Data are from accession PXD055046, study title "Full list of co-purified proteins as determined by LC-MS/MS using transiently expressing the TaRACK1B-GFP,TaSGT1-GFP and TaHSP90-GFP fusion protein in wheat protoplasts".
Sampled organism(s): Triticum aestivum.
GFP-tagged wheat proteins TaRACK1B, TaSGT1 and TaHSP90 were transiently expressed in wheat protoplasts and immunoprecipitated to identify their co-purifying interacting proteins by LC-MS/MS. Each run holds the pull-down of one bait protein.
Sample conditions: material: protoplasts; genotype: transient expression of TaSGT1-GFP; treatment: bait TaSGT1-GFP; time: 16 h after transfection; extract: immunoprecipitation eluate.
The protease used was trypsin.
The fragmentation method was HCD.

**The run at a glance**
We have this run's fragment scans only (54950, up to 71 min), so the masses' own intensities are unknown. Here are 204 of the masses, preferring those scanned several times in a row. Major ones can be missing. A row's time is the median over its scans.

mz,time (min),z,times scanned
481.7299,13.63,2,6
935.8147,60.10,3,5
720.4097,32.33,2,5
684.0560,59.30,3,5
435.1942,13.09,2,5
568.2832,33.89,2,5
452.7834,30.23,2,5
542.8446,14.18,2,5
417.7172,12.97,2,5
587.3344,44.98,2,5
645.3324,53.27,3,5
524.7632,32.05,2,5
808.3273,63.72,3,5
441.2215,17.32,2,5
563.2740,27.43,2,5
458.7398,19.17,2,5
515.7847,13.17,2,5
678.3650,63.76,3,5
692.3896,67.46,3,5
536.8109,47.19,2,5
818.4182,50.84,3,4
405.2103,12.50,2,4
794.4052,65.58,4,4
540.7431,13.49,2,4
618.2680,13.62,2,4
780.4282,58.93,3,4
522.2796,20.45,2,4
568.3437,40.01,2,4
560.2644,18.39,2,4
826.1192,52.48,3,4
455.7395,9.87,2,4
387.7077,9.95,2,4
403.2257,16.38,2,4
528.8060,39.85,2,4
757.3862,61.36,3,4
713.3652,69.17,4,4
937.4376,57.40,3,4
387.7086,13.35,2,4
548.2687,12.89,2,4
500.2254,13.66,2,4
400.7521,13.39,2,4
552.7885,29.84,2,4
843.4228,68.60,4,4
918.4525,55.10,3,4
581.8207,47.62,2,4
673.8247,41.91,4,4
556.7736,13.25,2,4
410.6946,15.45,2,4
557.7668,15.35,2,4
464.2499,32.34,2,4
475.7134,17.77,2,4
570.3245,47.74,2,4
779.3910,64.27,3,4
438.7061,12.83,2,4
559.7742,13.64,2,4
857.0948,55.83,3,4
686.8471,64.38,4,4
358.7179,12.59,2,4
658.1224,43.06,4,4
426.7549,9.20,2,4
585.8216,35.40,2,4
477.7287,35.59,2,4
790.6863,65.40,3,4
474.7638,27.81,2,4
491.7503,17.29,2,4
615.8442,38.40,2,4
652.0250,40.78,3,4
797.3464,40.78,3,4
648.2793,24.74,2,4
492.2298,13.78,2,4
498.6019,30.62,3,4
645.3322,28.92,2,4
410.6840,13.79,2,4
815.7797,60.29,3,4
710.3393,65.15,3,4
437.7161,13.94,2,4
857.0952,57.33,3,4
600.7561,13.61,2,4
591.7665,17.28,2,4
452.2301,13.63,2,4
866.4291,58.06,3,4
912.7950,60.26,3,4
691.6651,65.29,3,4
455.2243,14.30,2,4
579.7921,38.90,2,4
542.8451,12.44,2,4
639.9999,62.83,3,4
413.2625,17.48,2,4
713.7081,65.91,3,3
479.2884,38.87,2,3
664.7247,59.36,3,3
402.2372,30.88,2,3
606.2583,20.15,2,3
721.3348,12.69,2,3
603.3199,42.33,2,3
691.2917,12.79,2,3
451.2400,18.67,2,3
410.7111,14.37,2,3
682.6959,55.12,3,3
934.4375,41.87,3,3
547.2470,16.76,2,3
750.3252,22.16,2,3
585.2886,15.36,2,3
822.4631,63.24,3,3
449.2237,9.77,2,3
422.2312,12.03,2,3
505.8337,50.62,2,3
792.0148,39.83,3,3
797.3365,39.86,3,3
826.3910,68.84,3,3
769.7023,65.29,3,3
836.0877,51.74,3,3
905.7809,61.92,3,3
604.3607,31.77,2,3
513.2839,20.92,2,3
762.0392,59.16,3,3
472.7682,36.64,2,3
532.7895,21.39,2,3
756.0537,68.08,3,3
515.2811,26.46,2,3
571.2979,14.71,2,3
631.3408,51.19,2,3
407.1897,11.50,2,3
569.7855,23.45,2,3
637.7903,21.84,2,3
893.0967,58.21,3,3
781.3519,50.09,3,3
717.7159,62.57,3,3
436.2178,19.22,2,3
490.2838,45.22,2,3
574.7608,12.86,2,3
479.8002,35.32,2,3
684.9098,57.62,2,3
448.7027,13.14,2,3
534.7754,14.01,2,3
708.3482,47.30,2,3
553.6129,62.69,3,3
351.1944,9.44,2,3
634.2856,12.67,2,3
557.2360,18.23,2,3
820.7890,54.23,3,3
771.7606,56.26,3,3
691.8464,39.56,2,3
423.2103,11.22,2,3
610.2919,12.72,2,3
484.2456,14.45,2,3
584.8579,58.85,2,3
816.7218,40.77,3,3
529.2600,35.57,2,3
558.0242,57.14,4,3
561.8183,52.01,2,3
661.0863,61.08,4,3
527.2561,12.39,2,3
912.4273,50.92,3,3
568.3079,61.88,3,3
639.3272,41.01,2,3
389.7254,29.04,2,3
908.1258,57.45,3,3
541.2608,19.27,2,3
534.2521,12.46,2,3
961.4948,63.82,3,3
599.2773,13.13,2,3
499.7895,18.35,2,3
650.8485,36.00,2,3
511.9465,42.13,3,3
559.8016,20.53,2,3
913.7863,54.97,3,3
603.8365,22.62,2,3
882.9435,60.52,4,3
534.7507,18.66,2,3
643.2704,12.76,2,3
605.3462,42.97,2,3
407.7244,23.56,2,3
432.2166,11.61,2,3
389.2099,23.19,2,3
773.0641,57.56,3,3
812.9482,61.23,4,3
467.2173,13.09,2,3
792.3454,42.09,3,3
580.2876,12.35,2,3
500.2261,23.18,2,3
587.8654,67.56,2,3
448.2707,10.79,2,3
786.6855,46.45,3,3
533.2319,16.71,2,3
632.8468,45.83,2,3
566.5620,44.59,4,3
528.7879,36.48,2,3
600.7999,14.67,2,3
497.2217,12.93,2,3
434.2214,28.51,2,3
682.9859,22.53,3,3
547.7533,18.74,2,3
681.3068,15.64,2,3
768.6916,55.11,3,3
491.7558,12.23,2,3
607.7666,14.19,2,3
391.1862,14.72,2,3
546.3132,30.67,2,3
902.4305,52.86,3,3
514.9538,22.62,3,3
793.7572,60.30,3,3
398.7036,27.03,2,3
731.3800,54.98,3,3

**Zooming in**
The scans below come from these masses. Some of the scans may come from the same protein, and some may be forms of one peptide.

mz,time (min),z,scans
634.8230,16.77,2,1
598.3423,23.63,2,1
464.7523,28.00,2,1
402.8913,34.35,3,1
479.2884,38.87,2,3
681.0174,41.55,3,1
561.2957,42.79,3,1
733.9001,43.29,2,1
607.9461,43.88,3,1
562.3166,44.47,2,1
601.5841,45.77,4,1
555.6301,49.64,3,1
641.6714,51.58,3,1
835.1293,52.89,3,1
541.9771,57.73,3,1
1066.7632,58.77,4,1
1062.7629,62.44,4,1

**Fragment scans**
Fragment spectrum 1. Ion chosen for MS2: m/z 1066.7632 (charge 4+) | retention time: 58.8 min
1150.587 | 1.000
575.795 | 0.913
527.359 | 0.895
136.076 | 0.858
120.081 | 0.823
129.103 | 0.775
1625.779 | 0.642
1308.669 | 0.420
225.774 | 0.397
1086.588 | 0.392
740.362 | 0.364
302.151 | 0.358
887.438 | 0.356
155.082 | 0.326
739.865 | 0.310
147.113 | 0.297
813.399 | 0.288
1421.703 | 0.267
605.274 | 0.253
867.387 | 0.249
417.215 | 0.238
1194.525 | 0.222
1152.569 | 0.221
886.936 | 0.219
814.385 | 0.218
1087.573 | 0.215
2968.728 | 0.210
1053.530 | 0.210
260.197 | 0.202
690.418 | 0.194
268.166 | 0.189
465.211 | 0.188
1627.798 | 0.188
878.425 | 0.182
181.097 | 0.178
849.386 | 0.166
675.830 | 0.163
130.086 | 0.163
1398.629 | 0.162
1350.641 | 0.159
Assignment: VKPGHEEELTTEAGFPTFATYGEPGFYGTPSM(+15.99)EYPGLIK (high)
From: FAD dependent oxidoreductase domain-containing protein (CFC21_078317, A0A9R1HY75)
Explained peaks: y1 (147.11), y2 (260.20), y5 (527.36), y6 (690.42), y9 (1053.53), y10 (1150.59), y10++ (575.80), y12 (1308.67), y16++ (886.94), b12 (1350.64), b12++ (675.83), b13 (1421.70), b14++ (739.87), b15 (1625.78), b15++ (813.40), y1-H2O (129.10), y1-NH3 (130.09), y10-CH4SO (1086.59), y16-NH3++ (878.43), PG internal (155.08), PGL internal (268.17), GFP internal (302.15), PTFA internal (417.22), PGFY internal (465.21), imm(F) (120.08), imm(Y) (136.08), b14++ 13C (740.36), y16++ 13C (887.44)

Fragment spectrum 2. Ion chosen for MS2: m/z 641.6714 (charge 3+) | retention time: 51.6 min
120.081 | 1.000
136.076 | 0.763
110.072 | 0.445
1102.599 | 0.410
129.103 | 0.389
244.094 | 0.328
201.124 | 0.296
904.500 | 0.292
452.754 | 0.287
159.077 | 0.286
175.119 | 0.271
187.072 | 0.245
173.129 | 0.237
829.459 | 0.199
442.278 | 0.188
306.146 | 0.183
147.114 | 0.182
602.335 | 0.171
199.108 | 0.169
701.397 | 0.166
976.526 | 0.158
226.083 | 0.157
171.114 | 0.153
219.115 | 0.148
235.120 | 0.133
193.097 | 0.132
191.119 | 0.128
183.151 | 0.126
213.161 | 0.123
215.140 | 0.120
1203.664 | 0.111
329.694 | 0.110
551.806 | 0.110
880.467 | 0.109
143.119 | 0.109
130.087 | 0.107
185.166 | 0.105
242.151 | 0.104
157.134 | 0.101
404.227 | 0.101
Assignment: DAGYTVLTPTPHLDLGPR (high)
From: FAD dependent oxidoreductase domain-containing protein (CFC21_078317, A0A9R1HY75)
Explained peaks: y1 (175.12), y4 (442.28), y7++ (404.23), y8 (904.50), y8++ (452.75), y10 (1102.60), y10++ (551.81), y11 (1203.66), y11++ (602.34), b2 (187.07), b3 (244.09), b3-H2O (226.08), a2 (159.08), LG-CO internal (143.12), LG internal (171.11), TV-CO internal (173.13), VL-CO internal (185.17), TP internal (199.11), TV internal (201.12), VL internal (213.16), LT internal (215.14), PH internal (235.12), imm(H) (110.07), imm(Y) (136.08)

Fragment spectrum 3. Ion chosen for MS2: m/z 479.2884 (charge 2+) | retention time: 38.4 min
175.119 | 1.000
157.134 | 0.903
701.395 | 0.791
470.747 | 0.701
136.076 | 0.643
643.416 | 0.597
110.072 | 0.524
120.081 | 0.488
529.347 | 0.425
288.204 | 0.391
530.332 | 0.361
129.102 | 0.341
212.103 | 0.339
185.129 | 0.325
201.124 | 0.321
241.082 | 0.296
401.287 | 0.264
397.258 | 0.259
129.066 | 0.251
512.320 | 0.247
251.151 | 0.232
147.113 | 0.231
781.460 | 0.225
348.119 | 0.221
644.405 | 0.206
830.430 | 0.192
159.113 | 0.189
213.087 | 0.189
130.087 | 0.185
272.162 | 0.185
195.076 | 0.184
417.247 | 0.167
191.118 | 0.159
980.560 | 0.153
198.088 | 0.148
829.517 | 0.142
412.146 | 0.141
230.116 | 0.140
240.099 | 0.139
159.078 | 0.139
Assignment: GASVLLLER (high)
From: FAD dependent oxidoreductase domain-containing protein (CFC21_078317, A0A9R1HY75)
Explained peaks: y1 (175.12), y3 (417.25), y4 (530.33), y5 (643.42), y7 (829.52), b2 (129.07), y4-H2O (512.32), b3-H2O (198.09)

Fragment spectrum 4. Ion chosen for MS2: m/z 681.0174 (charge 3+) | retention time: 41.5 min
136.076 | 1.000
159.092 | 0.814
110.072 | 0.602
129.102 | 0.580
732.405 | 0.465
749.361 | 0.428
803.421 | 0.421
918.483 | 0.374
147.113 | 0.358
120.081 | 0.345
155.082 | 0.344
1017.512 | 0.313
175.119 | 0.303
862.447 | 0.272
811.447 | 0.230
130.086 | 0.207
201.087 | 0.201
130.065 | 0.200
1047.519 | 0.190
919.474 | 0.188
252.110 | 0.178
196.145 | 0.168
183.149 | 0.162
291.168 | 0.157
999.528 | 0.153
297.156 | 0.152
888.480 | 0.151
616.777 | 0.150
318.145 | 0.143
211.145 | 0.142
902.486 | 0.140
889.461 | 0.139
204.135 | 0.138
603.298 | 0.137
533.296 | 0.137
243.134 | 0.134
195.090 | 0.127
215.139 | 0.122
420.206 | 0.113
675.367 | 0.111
Assignment: NHPSALEIYQNQLLESGK (very high)
From: 2-oxoglutarate dehydrogenase, mitochondrial (LOC123045313, A0A3B6C6P4)
Explained peaks: y1 (147.11), y2 (204.14), y3 (291.17), y4 (420.21), y5 (533.30), y8 (888.48), y14++ (803.42), b2 (252.11), b7 (749.36), b8 (862.45), b16++ (919.47), y1-H2O (129.10), y1-NH3 (130.09), y9-NH3 (999.53), b6-NH3 (603.30), LE-CO internal (215.14), LE internal (243.13), imm(H) (110.07), imm(Y) (136.08)

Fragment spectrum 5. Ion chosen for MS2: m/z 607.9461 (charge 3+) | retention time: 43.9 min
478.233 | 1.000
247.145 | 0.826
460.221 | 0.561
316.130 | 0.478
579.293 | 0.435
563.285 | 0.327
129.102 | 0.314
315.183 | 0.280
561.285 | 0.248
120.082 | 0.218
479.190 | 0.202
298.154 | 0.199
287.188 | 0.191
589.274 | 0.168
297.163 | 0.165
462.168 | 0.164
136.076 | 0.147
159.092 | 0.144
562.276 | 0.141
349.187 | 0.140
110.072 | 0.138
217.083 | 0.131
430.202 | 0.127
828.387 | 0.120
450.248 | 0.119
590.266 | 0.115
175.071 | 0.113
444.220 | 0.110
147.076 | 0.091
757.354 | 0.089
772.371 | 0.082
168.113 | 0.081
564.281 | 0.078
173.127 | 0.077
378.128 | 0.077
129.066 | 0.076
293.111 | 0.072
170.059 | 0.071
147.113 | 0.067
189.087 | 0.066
Assignment: SSLSEFDDLAGHPGFDK (high)
From: 2-oxoglutarate dehydrogenase, mitochondrial (LOC123045313, A0A3B6C6P4)
Explained peaks: y1 (147.11), y5 (563.29), y7 (757.35), y8 (828.39), b2 (175.07), y1-H2O (129.10), a2 (147.08), imm(H) (110.07), imm(F) (120.08)

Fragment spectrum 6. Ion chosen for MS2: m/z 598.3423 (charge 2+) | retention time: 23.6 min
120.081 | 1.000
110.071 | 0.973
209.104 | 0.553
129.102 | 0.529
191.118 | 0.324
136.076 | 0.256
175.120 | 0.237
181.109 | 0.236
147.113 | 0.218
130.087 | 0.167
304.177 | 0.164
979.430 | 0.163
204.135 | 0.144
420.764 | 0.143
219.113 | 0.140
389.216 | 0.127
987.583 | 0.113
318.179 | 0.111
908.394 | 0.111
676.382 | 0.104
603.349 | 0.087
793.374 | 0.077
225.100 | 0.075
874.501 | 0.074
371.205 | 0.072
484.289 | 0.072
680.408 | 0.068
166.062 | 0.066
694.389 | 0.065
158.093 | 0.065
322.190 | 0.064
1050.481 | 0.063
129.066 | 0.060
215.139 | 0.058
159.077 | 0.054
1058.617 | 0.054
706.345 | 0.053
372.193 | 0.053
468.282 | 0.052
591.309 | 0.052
Assignment: HALGTITIANGK (very high)
From: PsbP C-terminal domain-containing protein (CFC21_053882, A0A9R1GDJ9)
Explained peaks: y1 (147.11), y2 (204.14), y3 (318.18), y4 (389.22), y6 (603.35), y9 (874.50), y10 (987.58), y11 (1058.62), b2 (209.10), b3 (322.19), b7 (694.39), y1-H2O (129.10), y1-NH3 (130.09), y4-H2O (371.21), y4-NH3 (372.19), b3-H2O (304.18), b7-H2O (676.38), a2 (181.11), GT internal (159.08), TI internal (215.14), imm(H) (110.07)
Further peaks fit a co-eluting peptide: FAADSDSELSR (2+, m/z 599.27): y1 (175.12), b2 (219.11), y5 (591.31), y7 (793.37), y8 (908.39), y9 (979.43)

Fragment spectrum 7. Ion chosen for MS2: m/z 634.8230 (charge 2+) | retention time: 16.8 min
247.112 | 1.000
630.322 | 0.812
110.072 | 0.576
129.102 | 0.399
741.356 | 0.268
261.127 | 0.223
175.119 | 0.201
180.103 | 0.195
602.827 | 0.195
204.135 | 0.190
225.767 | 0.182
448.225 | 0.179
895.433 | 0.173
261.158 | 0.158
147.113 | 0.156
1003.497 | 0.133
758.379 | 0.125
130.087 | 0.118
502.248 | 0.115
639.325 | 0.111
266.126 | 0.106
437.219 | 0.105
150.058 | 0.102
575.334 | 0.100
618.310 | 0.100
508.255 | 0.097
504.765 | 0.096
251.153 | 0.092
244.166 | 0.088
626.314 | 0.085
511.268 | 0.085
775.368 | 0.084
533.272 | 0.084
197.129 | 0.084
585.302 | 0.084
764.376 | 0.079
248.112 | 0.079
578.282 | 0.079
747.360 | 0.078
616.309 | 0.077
Assignment: IM(+15.99)IHQPSGGAGGK (very high)
From: ATP-dependent Clp protease proteolytic subunit (CFC21_035225, A0A9R1JMA3)
Explained peaks: y1 (147.11), y2 (204.14), y3 (261.16), y7 (533.27), y8 (630.32), y9 (758.38), y10 (895.43), y10++ (448.23), y11++ (504.77), y12++ (578.28), b2 (261.13), b4 (511.27), b5 (639.33), y1-H2O (129.10), y1-NH3 (130.09), y9-NH3 (741.36), b2-CH4SO (197.13), b5-CH4SO (575.33), precursor-CH4SO++ (602.83), precursor-NH3++ (626.31), IH internal (251.15), HQ internal (266.13), imm(H) (110.07)

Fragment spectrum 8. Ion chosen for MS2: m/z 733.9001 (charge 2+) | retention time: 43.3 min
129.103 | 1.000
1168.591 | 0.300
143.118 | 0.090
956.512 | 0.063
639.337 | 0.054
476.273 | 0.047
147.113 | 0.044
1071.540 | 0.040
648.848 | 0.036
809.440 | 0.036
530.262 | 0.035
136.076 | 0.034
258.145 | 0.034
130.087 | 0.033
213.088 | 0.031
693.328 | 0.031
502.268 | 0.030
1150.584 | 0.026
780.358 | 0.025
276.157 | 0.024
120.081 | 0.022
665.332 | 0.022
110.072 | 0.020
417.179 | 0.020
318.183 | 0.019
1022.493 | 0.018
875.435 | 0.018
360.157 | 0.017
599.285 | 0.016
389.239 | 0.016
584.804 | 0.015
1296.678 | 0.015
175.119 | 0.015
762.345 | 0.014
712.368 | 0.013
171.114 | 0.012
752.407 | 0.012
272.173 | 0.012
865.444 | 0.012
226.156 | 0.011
Assignment: GIKPDFGLYSLEK (very high)
From: Uncharacterized protein (CFC21_006401, A0A9R1DBV0)
Explained peaks: y1 (147.11), y2 (276.16), y3 (389.24), y4 (476.27), y5 (639.34), y7 (809.44), y8 (956.51), y9 (1071.54), y10 (1168.59), y10++ (584.80), y11 (1296.68), y11++ (648.85), b2 (171.11), y1-H2O (129.10), y1-NH3 (130.09), y2-H2O (258.15), y10-H2O (1150.58), a2 (143.12), PD internal (213.09), KP internal (226.16), FGL internal (318.18), PDF internal (360.16), PDFG internal (417.18), PDFGL internal (530.26), PDFGLY internal (693.33), imm(F) (120.08), imm(Y) (136.08)

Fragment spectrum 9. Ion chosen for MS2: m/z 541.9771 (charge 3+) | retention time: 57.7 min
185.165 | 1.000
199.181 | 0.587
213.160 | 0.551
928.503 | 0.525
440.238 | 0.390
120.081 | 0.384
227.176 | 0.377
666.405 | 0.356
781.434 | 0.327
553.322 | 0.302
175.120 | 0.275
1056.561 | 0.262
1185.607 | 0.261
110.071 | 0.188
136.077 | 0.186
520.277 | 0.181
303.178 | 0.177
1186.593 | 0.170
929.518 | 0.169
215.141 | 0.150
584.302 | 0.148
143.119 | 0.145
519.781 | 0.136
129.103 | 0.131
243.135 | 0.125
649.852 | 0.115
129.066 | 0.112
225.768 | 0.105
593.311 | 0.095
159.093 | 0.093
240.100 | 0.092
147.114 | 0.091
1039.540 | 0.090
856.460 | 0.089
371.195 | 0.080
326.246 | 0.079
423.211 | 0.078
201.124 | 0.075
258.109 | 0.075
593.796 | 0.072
Assignment: VLLLEQFDLLHQR (very high)
From: a variant or close relative of FAD dependent oxidoreductase domain-containing protein (CFC21_078317, A0A9R1HY75)
Explained peaks: y1 (175.12), y2 (303.18), y3 (440.24), y4 (553.32), y5 (666.41), y6 (781.43), y7 (928.50), y8 (1056.56), y9 (1185.61), y9++ (593.31), y10++ (649.85), b2 (213.16), b3 (326.25), y3-NH3 (423.21), y8-NH3 (1039.54), y8-H2O++ (519.78), y8-NH3++ (520.28), y9-H2O++ (584.30), a2 (185.17), LL-CO internal (199.18), LE-CO internal (215.14), LL internal (227.18), EQ-H2O internal (240.10), LE internal (243.14), EQ internal (258.11), LEQ internal (371.20), imm(H) (110.07), imm(F) (120.08)

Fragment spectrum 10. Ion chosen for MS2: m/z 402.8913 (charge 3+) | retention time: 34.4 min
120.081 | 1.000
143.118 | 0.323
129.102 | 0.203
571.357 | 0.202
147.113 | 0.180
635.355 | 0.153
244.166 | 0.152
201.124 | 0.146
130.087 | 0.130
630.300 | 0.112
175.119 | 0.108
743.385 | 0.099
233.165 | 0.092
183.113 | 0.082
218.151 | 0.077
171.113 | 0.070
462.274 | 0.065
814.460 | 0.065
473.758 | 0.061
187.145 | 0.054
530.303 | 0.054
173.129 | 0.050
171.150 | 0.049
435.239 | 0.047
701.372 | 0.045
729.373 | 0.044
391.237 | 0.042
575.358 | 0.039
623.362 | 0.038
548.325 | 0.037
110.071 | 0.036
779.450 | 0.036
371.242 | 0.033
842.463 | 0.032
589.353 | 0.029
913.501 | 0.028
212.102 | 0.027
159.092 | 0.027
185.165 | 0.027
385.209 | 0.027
Assignment: FLDRFPNVAK (high)
From: Ycf54-like protein (LOC123092236, A0A3B6IPG9)
Explained peaks: y1 (147.11), y2 (218.15), y8++ (473.76), y9++ (530.30), y1-H2O (129.10), y1-NH3 (130.09), y2-NH3 (201.12), y7-NH3 (814.46), a2 (233.17), VA-CO internal (143.12), VA internal (171.11), PN internal (212.10), imm(F) (120.08)

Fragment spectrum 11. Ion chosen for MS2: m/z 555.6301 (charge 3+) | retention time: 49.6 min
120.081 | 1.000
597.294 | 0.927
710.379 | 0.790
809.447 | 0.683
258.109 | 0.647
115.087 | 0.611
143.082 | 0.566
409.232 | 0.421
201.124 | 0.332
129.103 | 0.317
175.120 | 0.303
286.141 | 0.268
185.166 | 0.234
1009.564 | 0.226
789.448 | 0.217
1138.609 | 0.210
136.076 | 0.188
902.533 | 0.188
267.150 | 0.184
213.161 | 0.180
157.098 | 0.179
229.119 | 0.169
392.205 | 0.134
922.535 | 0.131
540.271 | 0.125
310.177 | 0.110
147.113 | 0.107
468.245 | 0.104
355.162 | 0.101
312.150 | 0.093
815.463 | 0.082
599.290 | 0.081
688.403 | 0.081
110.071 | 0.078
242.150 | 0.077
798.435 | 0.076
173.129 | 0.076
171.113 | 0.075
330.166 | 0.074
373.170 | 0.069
Assignment: AADLGVESIVIGMPHR (very high)
From: 2-oxoglutarate dehydrogenase, mitochondrial (LOC123045313, A0A3B6C6P4)
Explained peaks: y1 (175.12), y3 (409.23), y4 (540.27), y5 (597.29), y6 (710.38), y7 (809.45), y8 (922.54), y9 (1009.56), y10 (1138.61), b2 (143.08), b3 (258.11), y3-NH3 (392.21), a2 (115.09), GV-CO internal (129.10), GV internal (157.10), LG internal (171.11), SI-CO internal (173.13), IV-CO internal (185.17), SI internal (201.12), IV internal (213.16), DL internal (229.12), DLG internal (286.14), ESI internal (330.17), imm(H) (110.07)

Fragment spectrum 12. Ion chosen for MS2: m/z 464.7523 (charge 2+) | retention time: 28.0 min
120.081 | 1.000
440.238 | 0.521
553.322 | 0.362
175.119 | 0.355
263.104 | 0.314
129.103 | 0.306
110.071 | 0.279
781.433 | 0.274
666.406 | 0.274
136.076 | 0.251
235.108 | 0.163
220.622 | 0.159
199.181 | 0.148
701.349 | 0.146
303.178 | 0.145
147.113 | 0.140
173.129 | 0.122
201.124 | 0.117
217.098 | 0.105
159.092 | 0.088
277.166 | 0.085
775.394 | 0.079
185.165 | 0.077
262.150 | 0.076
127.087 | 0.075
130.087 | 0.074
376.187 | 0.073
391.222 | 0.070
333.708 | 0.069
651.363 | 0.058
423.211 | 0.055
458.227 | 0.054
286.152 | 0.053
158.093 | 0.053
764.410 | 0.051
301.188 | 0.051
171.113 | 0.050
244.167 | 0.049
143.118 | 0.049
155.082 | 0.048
Against scan 9, this peptide measures about 695.42 Da lighter. Recurring here: scan 9's y1, y2, y3, y4, y5 and y6.
Assignment: FDLLHQR (high)
From: FAD dependent oxidoreductase domain-containing protein (CFC21_078317, A0A9R1HY75)
Explained peaks: y1 (175.12), y2 (303.18), y3 (440.24), y4 (553.32), y4++ (277.17), y5 (666.41), y5++ (333.71), y6 (781.43), y6++ (391.22), b2 (263.10), b3 (376.19), y1-NH3 (158.09), y2-NH3 (286.15), y3-NH3 (423.21), y6-NH3 (764.41), a2 (235.11), imm(H) (110.07), imm(F) (120.08)

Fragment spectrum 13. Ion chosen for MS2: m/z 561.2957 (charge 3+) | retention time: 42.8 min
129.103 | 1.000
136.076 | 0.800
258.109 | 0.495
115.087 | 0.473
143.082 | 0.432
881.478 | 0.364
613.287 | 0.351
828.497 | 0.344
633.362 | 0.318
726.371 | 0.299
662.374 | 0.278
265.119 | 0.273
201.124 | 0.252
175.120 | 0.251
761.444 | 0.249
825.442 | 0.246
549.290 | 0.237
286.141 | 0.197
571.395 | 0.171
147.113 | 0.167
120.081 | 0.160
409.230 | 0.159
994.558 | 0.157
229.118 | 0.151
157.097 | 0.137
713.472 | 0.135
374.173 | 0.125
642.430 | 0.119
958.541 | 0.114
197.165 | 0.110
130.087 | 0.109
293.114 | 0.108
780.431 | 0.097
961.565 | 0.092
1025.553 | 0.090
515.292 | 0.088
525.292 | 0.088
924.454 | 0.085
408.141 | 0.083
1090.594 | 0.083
Assignment: AADLGVESIVIGM(+15.99)PHR with an M+1 precursor (very high)
From: 2-oxoglutarate dehydrogenase, mitochondrial (LOC123045313, A0A3B6C6P4)
Explained peaks: y1 (175.12), y3 (409.23), y5 (613.29), y6 (726.37), y7 (825.44), y9 (1025.55), b2 (143.08), b3 (258.11), y5-CH4SO (549.29), y6-CH4SO (662.37), y7-CH4SO (761.44), y9-CH4SO (961.57), y10-CH4SO (1090.59), a2 (115.09), DLG internal (286.14)

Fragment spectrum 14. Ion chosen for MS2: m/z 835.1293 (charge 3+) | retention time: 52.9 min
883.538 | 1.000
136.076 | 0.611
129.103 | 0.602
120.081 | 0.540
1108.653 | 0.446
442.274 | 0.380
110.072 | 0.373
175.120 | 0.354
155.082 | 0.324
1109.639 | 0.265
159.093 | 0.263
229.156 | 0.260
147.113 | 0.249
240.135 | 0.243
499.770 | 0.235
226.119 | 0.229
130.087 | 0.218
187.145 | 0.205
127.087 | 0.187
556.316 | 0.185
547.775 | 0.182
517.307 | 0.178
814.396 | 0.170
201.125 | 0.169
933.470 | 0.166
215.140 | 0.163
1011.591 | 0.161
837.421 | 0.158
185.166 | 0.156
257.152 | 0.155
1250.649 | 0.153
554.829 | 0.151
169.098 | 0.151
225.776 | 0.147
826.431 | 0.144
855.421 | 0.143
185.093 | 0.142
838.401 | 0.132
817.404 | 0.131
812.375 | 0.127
Assignment: unassigned

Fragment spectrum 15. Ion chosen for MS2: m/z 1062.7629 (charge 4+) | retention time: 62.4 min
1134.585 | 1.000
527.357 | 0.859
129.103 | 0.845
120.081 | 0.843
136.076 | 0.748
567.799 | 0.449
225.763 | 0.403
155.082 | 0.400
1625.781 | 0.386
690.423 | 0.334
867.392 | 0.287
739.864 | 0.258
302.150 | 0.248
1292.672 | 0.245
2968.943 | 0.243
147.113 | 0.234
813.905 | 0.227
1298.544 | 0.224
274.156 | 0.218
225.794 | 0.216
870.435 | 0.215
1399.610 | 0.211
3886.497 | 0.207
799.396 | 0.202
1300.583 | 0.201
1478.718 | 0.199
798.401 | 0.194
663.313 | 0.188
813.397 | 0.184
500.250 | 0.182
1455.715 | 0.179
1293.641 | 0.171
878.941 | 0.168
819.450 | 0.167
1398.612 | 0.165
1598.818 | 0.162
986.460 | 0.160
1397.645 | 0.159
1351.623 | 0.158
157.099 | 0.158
Compared with scan 1, this peptide measures about 16.00 Da lighter. Shared peaks include scan 1's b14++, b15, b15++, y1, y5 and y6. Moved by the same mass, divided by the ion's charge: scan 1's y10 to 1134.59, y10++ to 567.80, y12 to 1292.67, y16++ to 878.94.
Assignment: VKPGHEEELTTEAGFPTFATYGEPGFYGTPSMEYPGLIK (high)
From: FAD dependent oxidoreductase domain-containing protein (CFC21_078317, A0A9R1HY75)
Explained peaks: y1 (147.11), y5 (527.36), y6 (690.42), y10 (1134.59), y10++ (567.80), y12 (1292.67), y13 (1455.72), y16++ (878.94), b14 (1478.72), b14++ (739.86), b15 (1625.78), b15++ (813.40), y1-H2O (129.10), y16-NH3++ (870.44), PG internal (155.08), GFP internal (302.15), imm(F) (120.08), imm(Y) (136.08), b15++ 13C (813.91)

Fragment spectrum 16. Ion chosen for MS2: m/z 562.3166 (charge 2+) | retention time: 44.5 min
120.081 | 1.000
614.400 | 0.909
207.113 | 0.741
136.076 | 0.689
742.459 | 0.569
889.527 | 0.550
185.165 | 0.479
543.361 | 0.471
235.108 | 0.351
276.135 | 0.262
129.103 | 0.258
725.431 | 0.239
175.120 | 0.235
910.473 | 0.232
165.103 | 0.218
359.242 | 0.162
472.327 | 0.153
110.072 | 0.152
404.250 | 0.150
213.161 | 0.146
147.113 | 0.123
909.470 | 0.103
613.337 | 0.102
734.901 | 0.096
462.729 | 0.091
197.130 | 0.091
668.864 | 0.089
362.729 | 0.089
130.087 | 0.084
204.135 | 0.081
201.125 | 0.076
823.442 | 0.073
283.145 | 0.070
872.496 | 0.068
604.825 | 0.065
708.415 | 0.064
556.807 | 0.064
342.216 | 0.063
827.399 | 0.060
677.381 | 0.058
Assignment: AYFQAAIALR (very high)
From: Uncharacterized protein (CFC21_006401, A0A9R1DBV0)
Explained peaks: y1 (175.12), y3 (359.24), y4 (472.33), y5 (543.36), y6 (614.40), y7 (742.46), y8 (889.53), b2 (235.11), y3-NH3 (342.22), y7-NH3 (725.43), y8-NH3 (872.50), a2 (207.11), FQ internal (276.14), imm(F) (120.08), imm(Y) (136.08)

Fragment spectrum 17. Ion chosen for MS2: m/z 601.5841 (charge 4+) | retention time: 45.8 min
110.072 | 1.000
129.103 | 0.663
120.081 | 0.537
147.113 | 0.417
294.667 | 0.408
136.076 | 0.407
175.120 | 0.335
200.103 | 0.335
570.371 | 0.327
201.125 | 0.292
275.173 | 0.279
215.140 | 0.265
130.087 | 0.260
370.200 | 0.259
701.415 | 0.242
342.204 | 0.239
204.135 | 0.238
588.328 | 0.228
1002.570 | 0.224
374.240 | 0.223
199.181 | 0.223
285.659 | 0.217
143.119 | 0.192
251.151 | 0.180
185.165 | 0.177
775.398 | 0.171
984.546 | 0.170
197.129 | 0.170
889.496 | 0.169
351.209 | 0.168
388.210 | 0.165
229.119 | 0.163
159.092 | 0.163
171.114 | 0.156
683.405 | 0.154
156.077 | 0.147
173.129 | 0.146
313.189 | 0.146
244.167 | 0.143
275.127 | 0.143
Assignment: HIHLSLVANPSHLEAVDPVVAGK (high)
From: 2-oxoglutarate dehydrogenase, mitochondrial (LOC123045313, A0A3B6C6P4)
Explained peaks: y1 (147.11), y2 (204.14), y3 (275.17), y4 (374.24), y10 (984.55), b2 (251.15), b3 (388.21), b5 (588.33), b5++ (294.67), b6 (701.42), b6++ (351.21), y1-H2O (129.10), y1-NH3 (130.09), b3-H2O (370.20), b5-H2O++ (285.66), b6-H2O (683.41), b6-H2O++ (342.20), VA-CO internal (143.12), VA internal (171.11), LS-CO internal (173.13), PV internal (197.13), LS internal (201.13), imm(H) (110.07)

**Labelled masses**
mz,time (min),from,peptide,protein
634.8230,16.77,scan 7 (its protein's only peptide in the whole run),IM(+15.99)IHQPSGGAGGK,ATP-dependent Clp protease proteolytic subunit (A0A9R1JMA3) (rests on one peptide)
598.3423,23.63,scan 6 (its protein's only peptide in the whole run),HALGTITIANGK,PsbP C-terminal domain-containing protein (A0A9R1GDJ9) (rests on one peptide)
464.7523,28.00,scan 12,FDLLHQR,FAD dependent oxidoreductase domain-containing protein (A0A9R1HY75)
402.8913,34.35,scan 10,FLDRFPNVAK,Ycf54-like protein (A0A3B6IPG9)
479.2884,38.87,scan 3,GASVLLLER,FAD dependent oxidoreductase domain-containing protein (A0A9R1HY75)
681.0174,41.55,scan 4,NHPSALEIYQNQLLESGK,"2-oxoglutarate dehydrogenase, mitochondrial (A0A3B6C6P4)"
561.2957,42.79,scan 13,AADLGVESIVIGM(+15.99)PHR with an M+1 precursor,"2-oxoglutarate dehydrogenase, mitochondrial (A0A3B6C6P4)"
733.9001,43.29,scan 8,GIKPDFGLYSLEK,Uncharacterized protein (A0A9R1DBV0)
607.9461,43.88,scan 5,SSLSEFDDLAGHPGFDK,"2-oxoglutarate dehydrogenase, mitochondrial (A0A3B6C6P4)"
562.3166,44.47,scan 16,AYFQAAIALR,Uncharacterized protein (A0A9R1DBV0)
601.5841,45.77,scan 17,HIHLSLVANPSHLEAVDPVVAGK,"2-oxoglutarate dehydrogenase, mitochondrial (A0A3B6C6P4)"
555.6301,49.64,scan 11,AADLGVESIVIGMPHR,"2-oxoglutarate dehydrogenase, mitochondrial (A0A3B6C6P4)"
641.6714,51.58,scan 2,DAGYTVLTPTPHLDLGPR,FAD dependent oxidoreductase domain-containing protein (A0A9R1HY75)
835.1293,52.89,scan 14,unknown,-
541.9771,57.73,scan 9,VLLLEQFDLLHQR,a variant or close relative of FAD dependent oxidoreductase domain-containing protein (A0A9R1HY75)
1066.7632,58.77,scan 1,VKPGHEEELTTEAGFPTFATYGEPGFYGTPSM(+15.99)EYPGLIK,FAD dependent oxidoreductase domain-containing protein (A0A9R1HY75)
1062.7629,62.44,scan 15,VKPGHEEELTTEAGFPTFATYGEPGFYGTPSMEYPGLIK,FAD dependent oxidoreductase domain-containing protein (A0A9R1HY75)

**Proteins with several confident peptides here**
- Scans 1, 2, 3, 9, 12 and 15: 5 peptides of FAD dependent oxidoreductase domain-containing protein (CFC21_078317, A0A9R1HY75) or of its close relatives.
- Scans 4, 5, 11, 13 and 17: 4 peptides of 2-oxoglutarate dehydrogenase, mitochondrial (LOC123045313, A0A3B6C6P4). These scans cover residues 276-291, 349-371, 516-533 and 849-865 of its 1016 residues.
- Scans 8 and 16: 2 peptides of Uncharacterized protein (CFC21_006401, A0A9R1DBV0). These scans cover residues 134-143 and 156-168 of its 256 residues.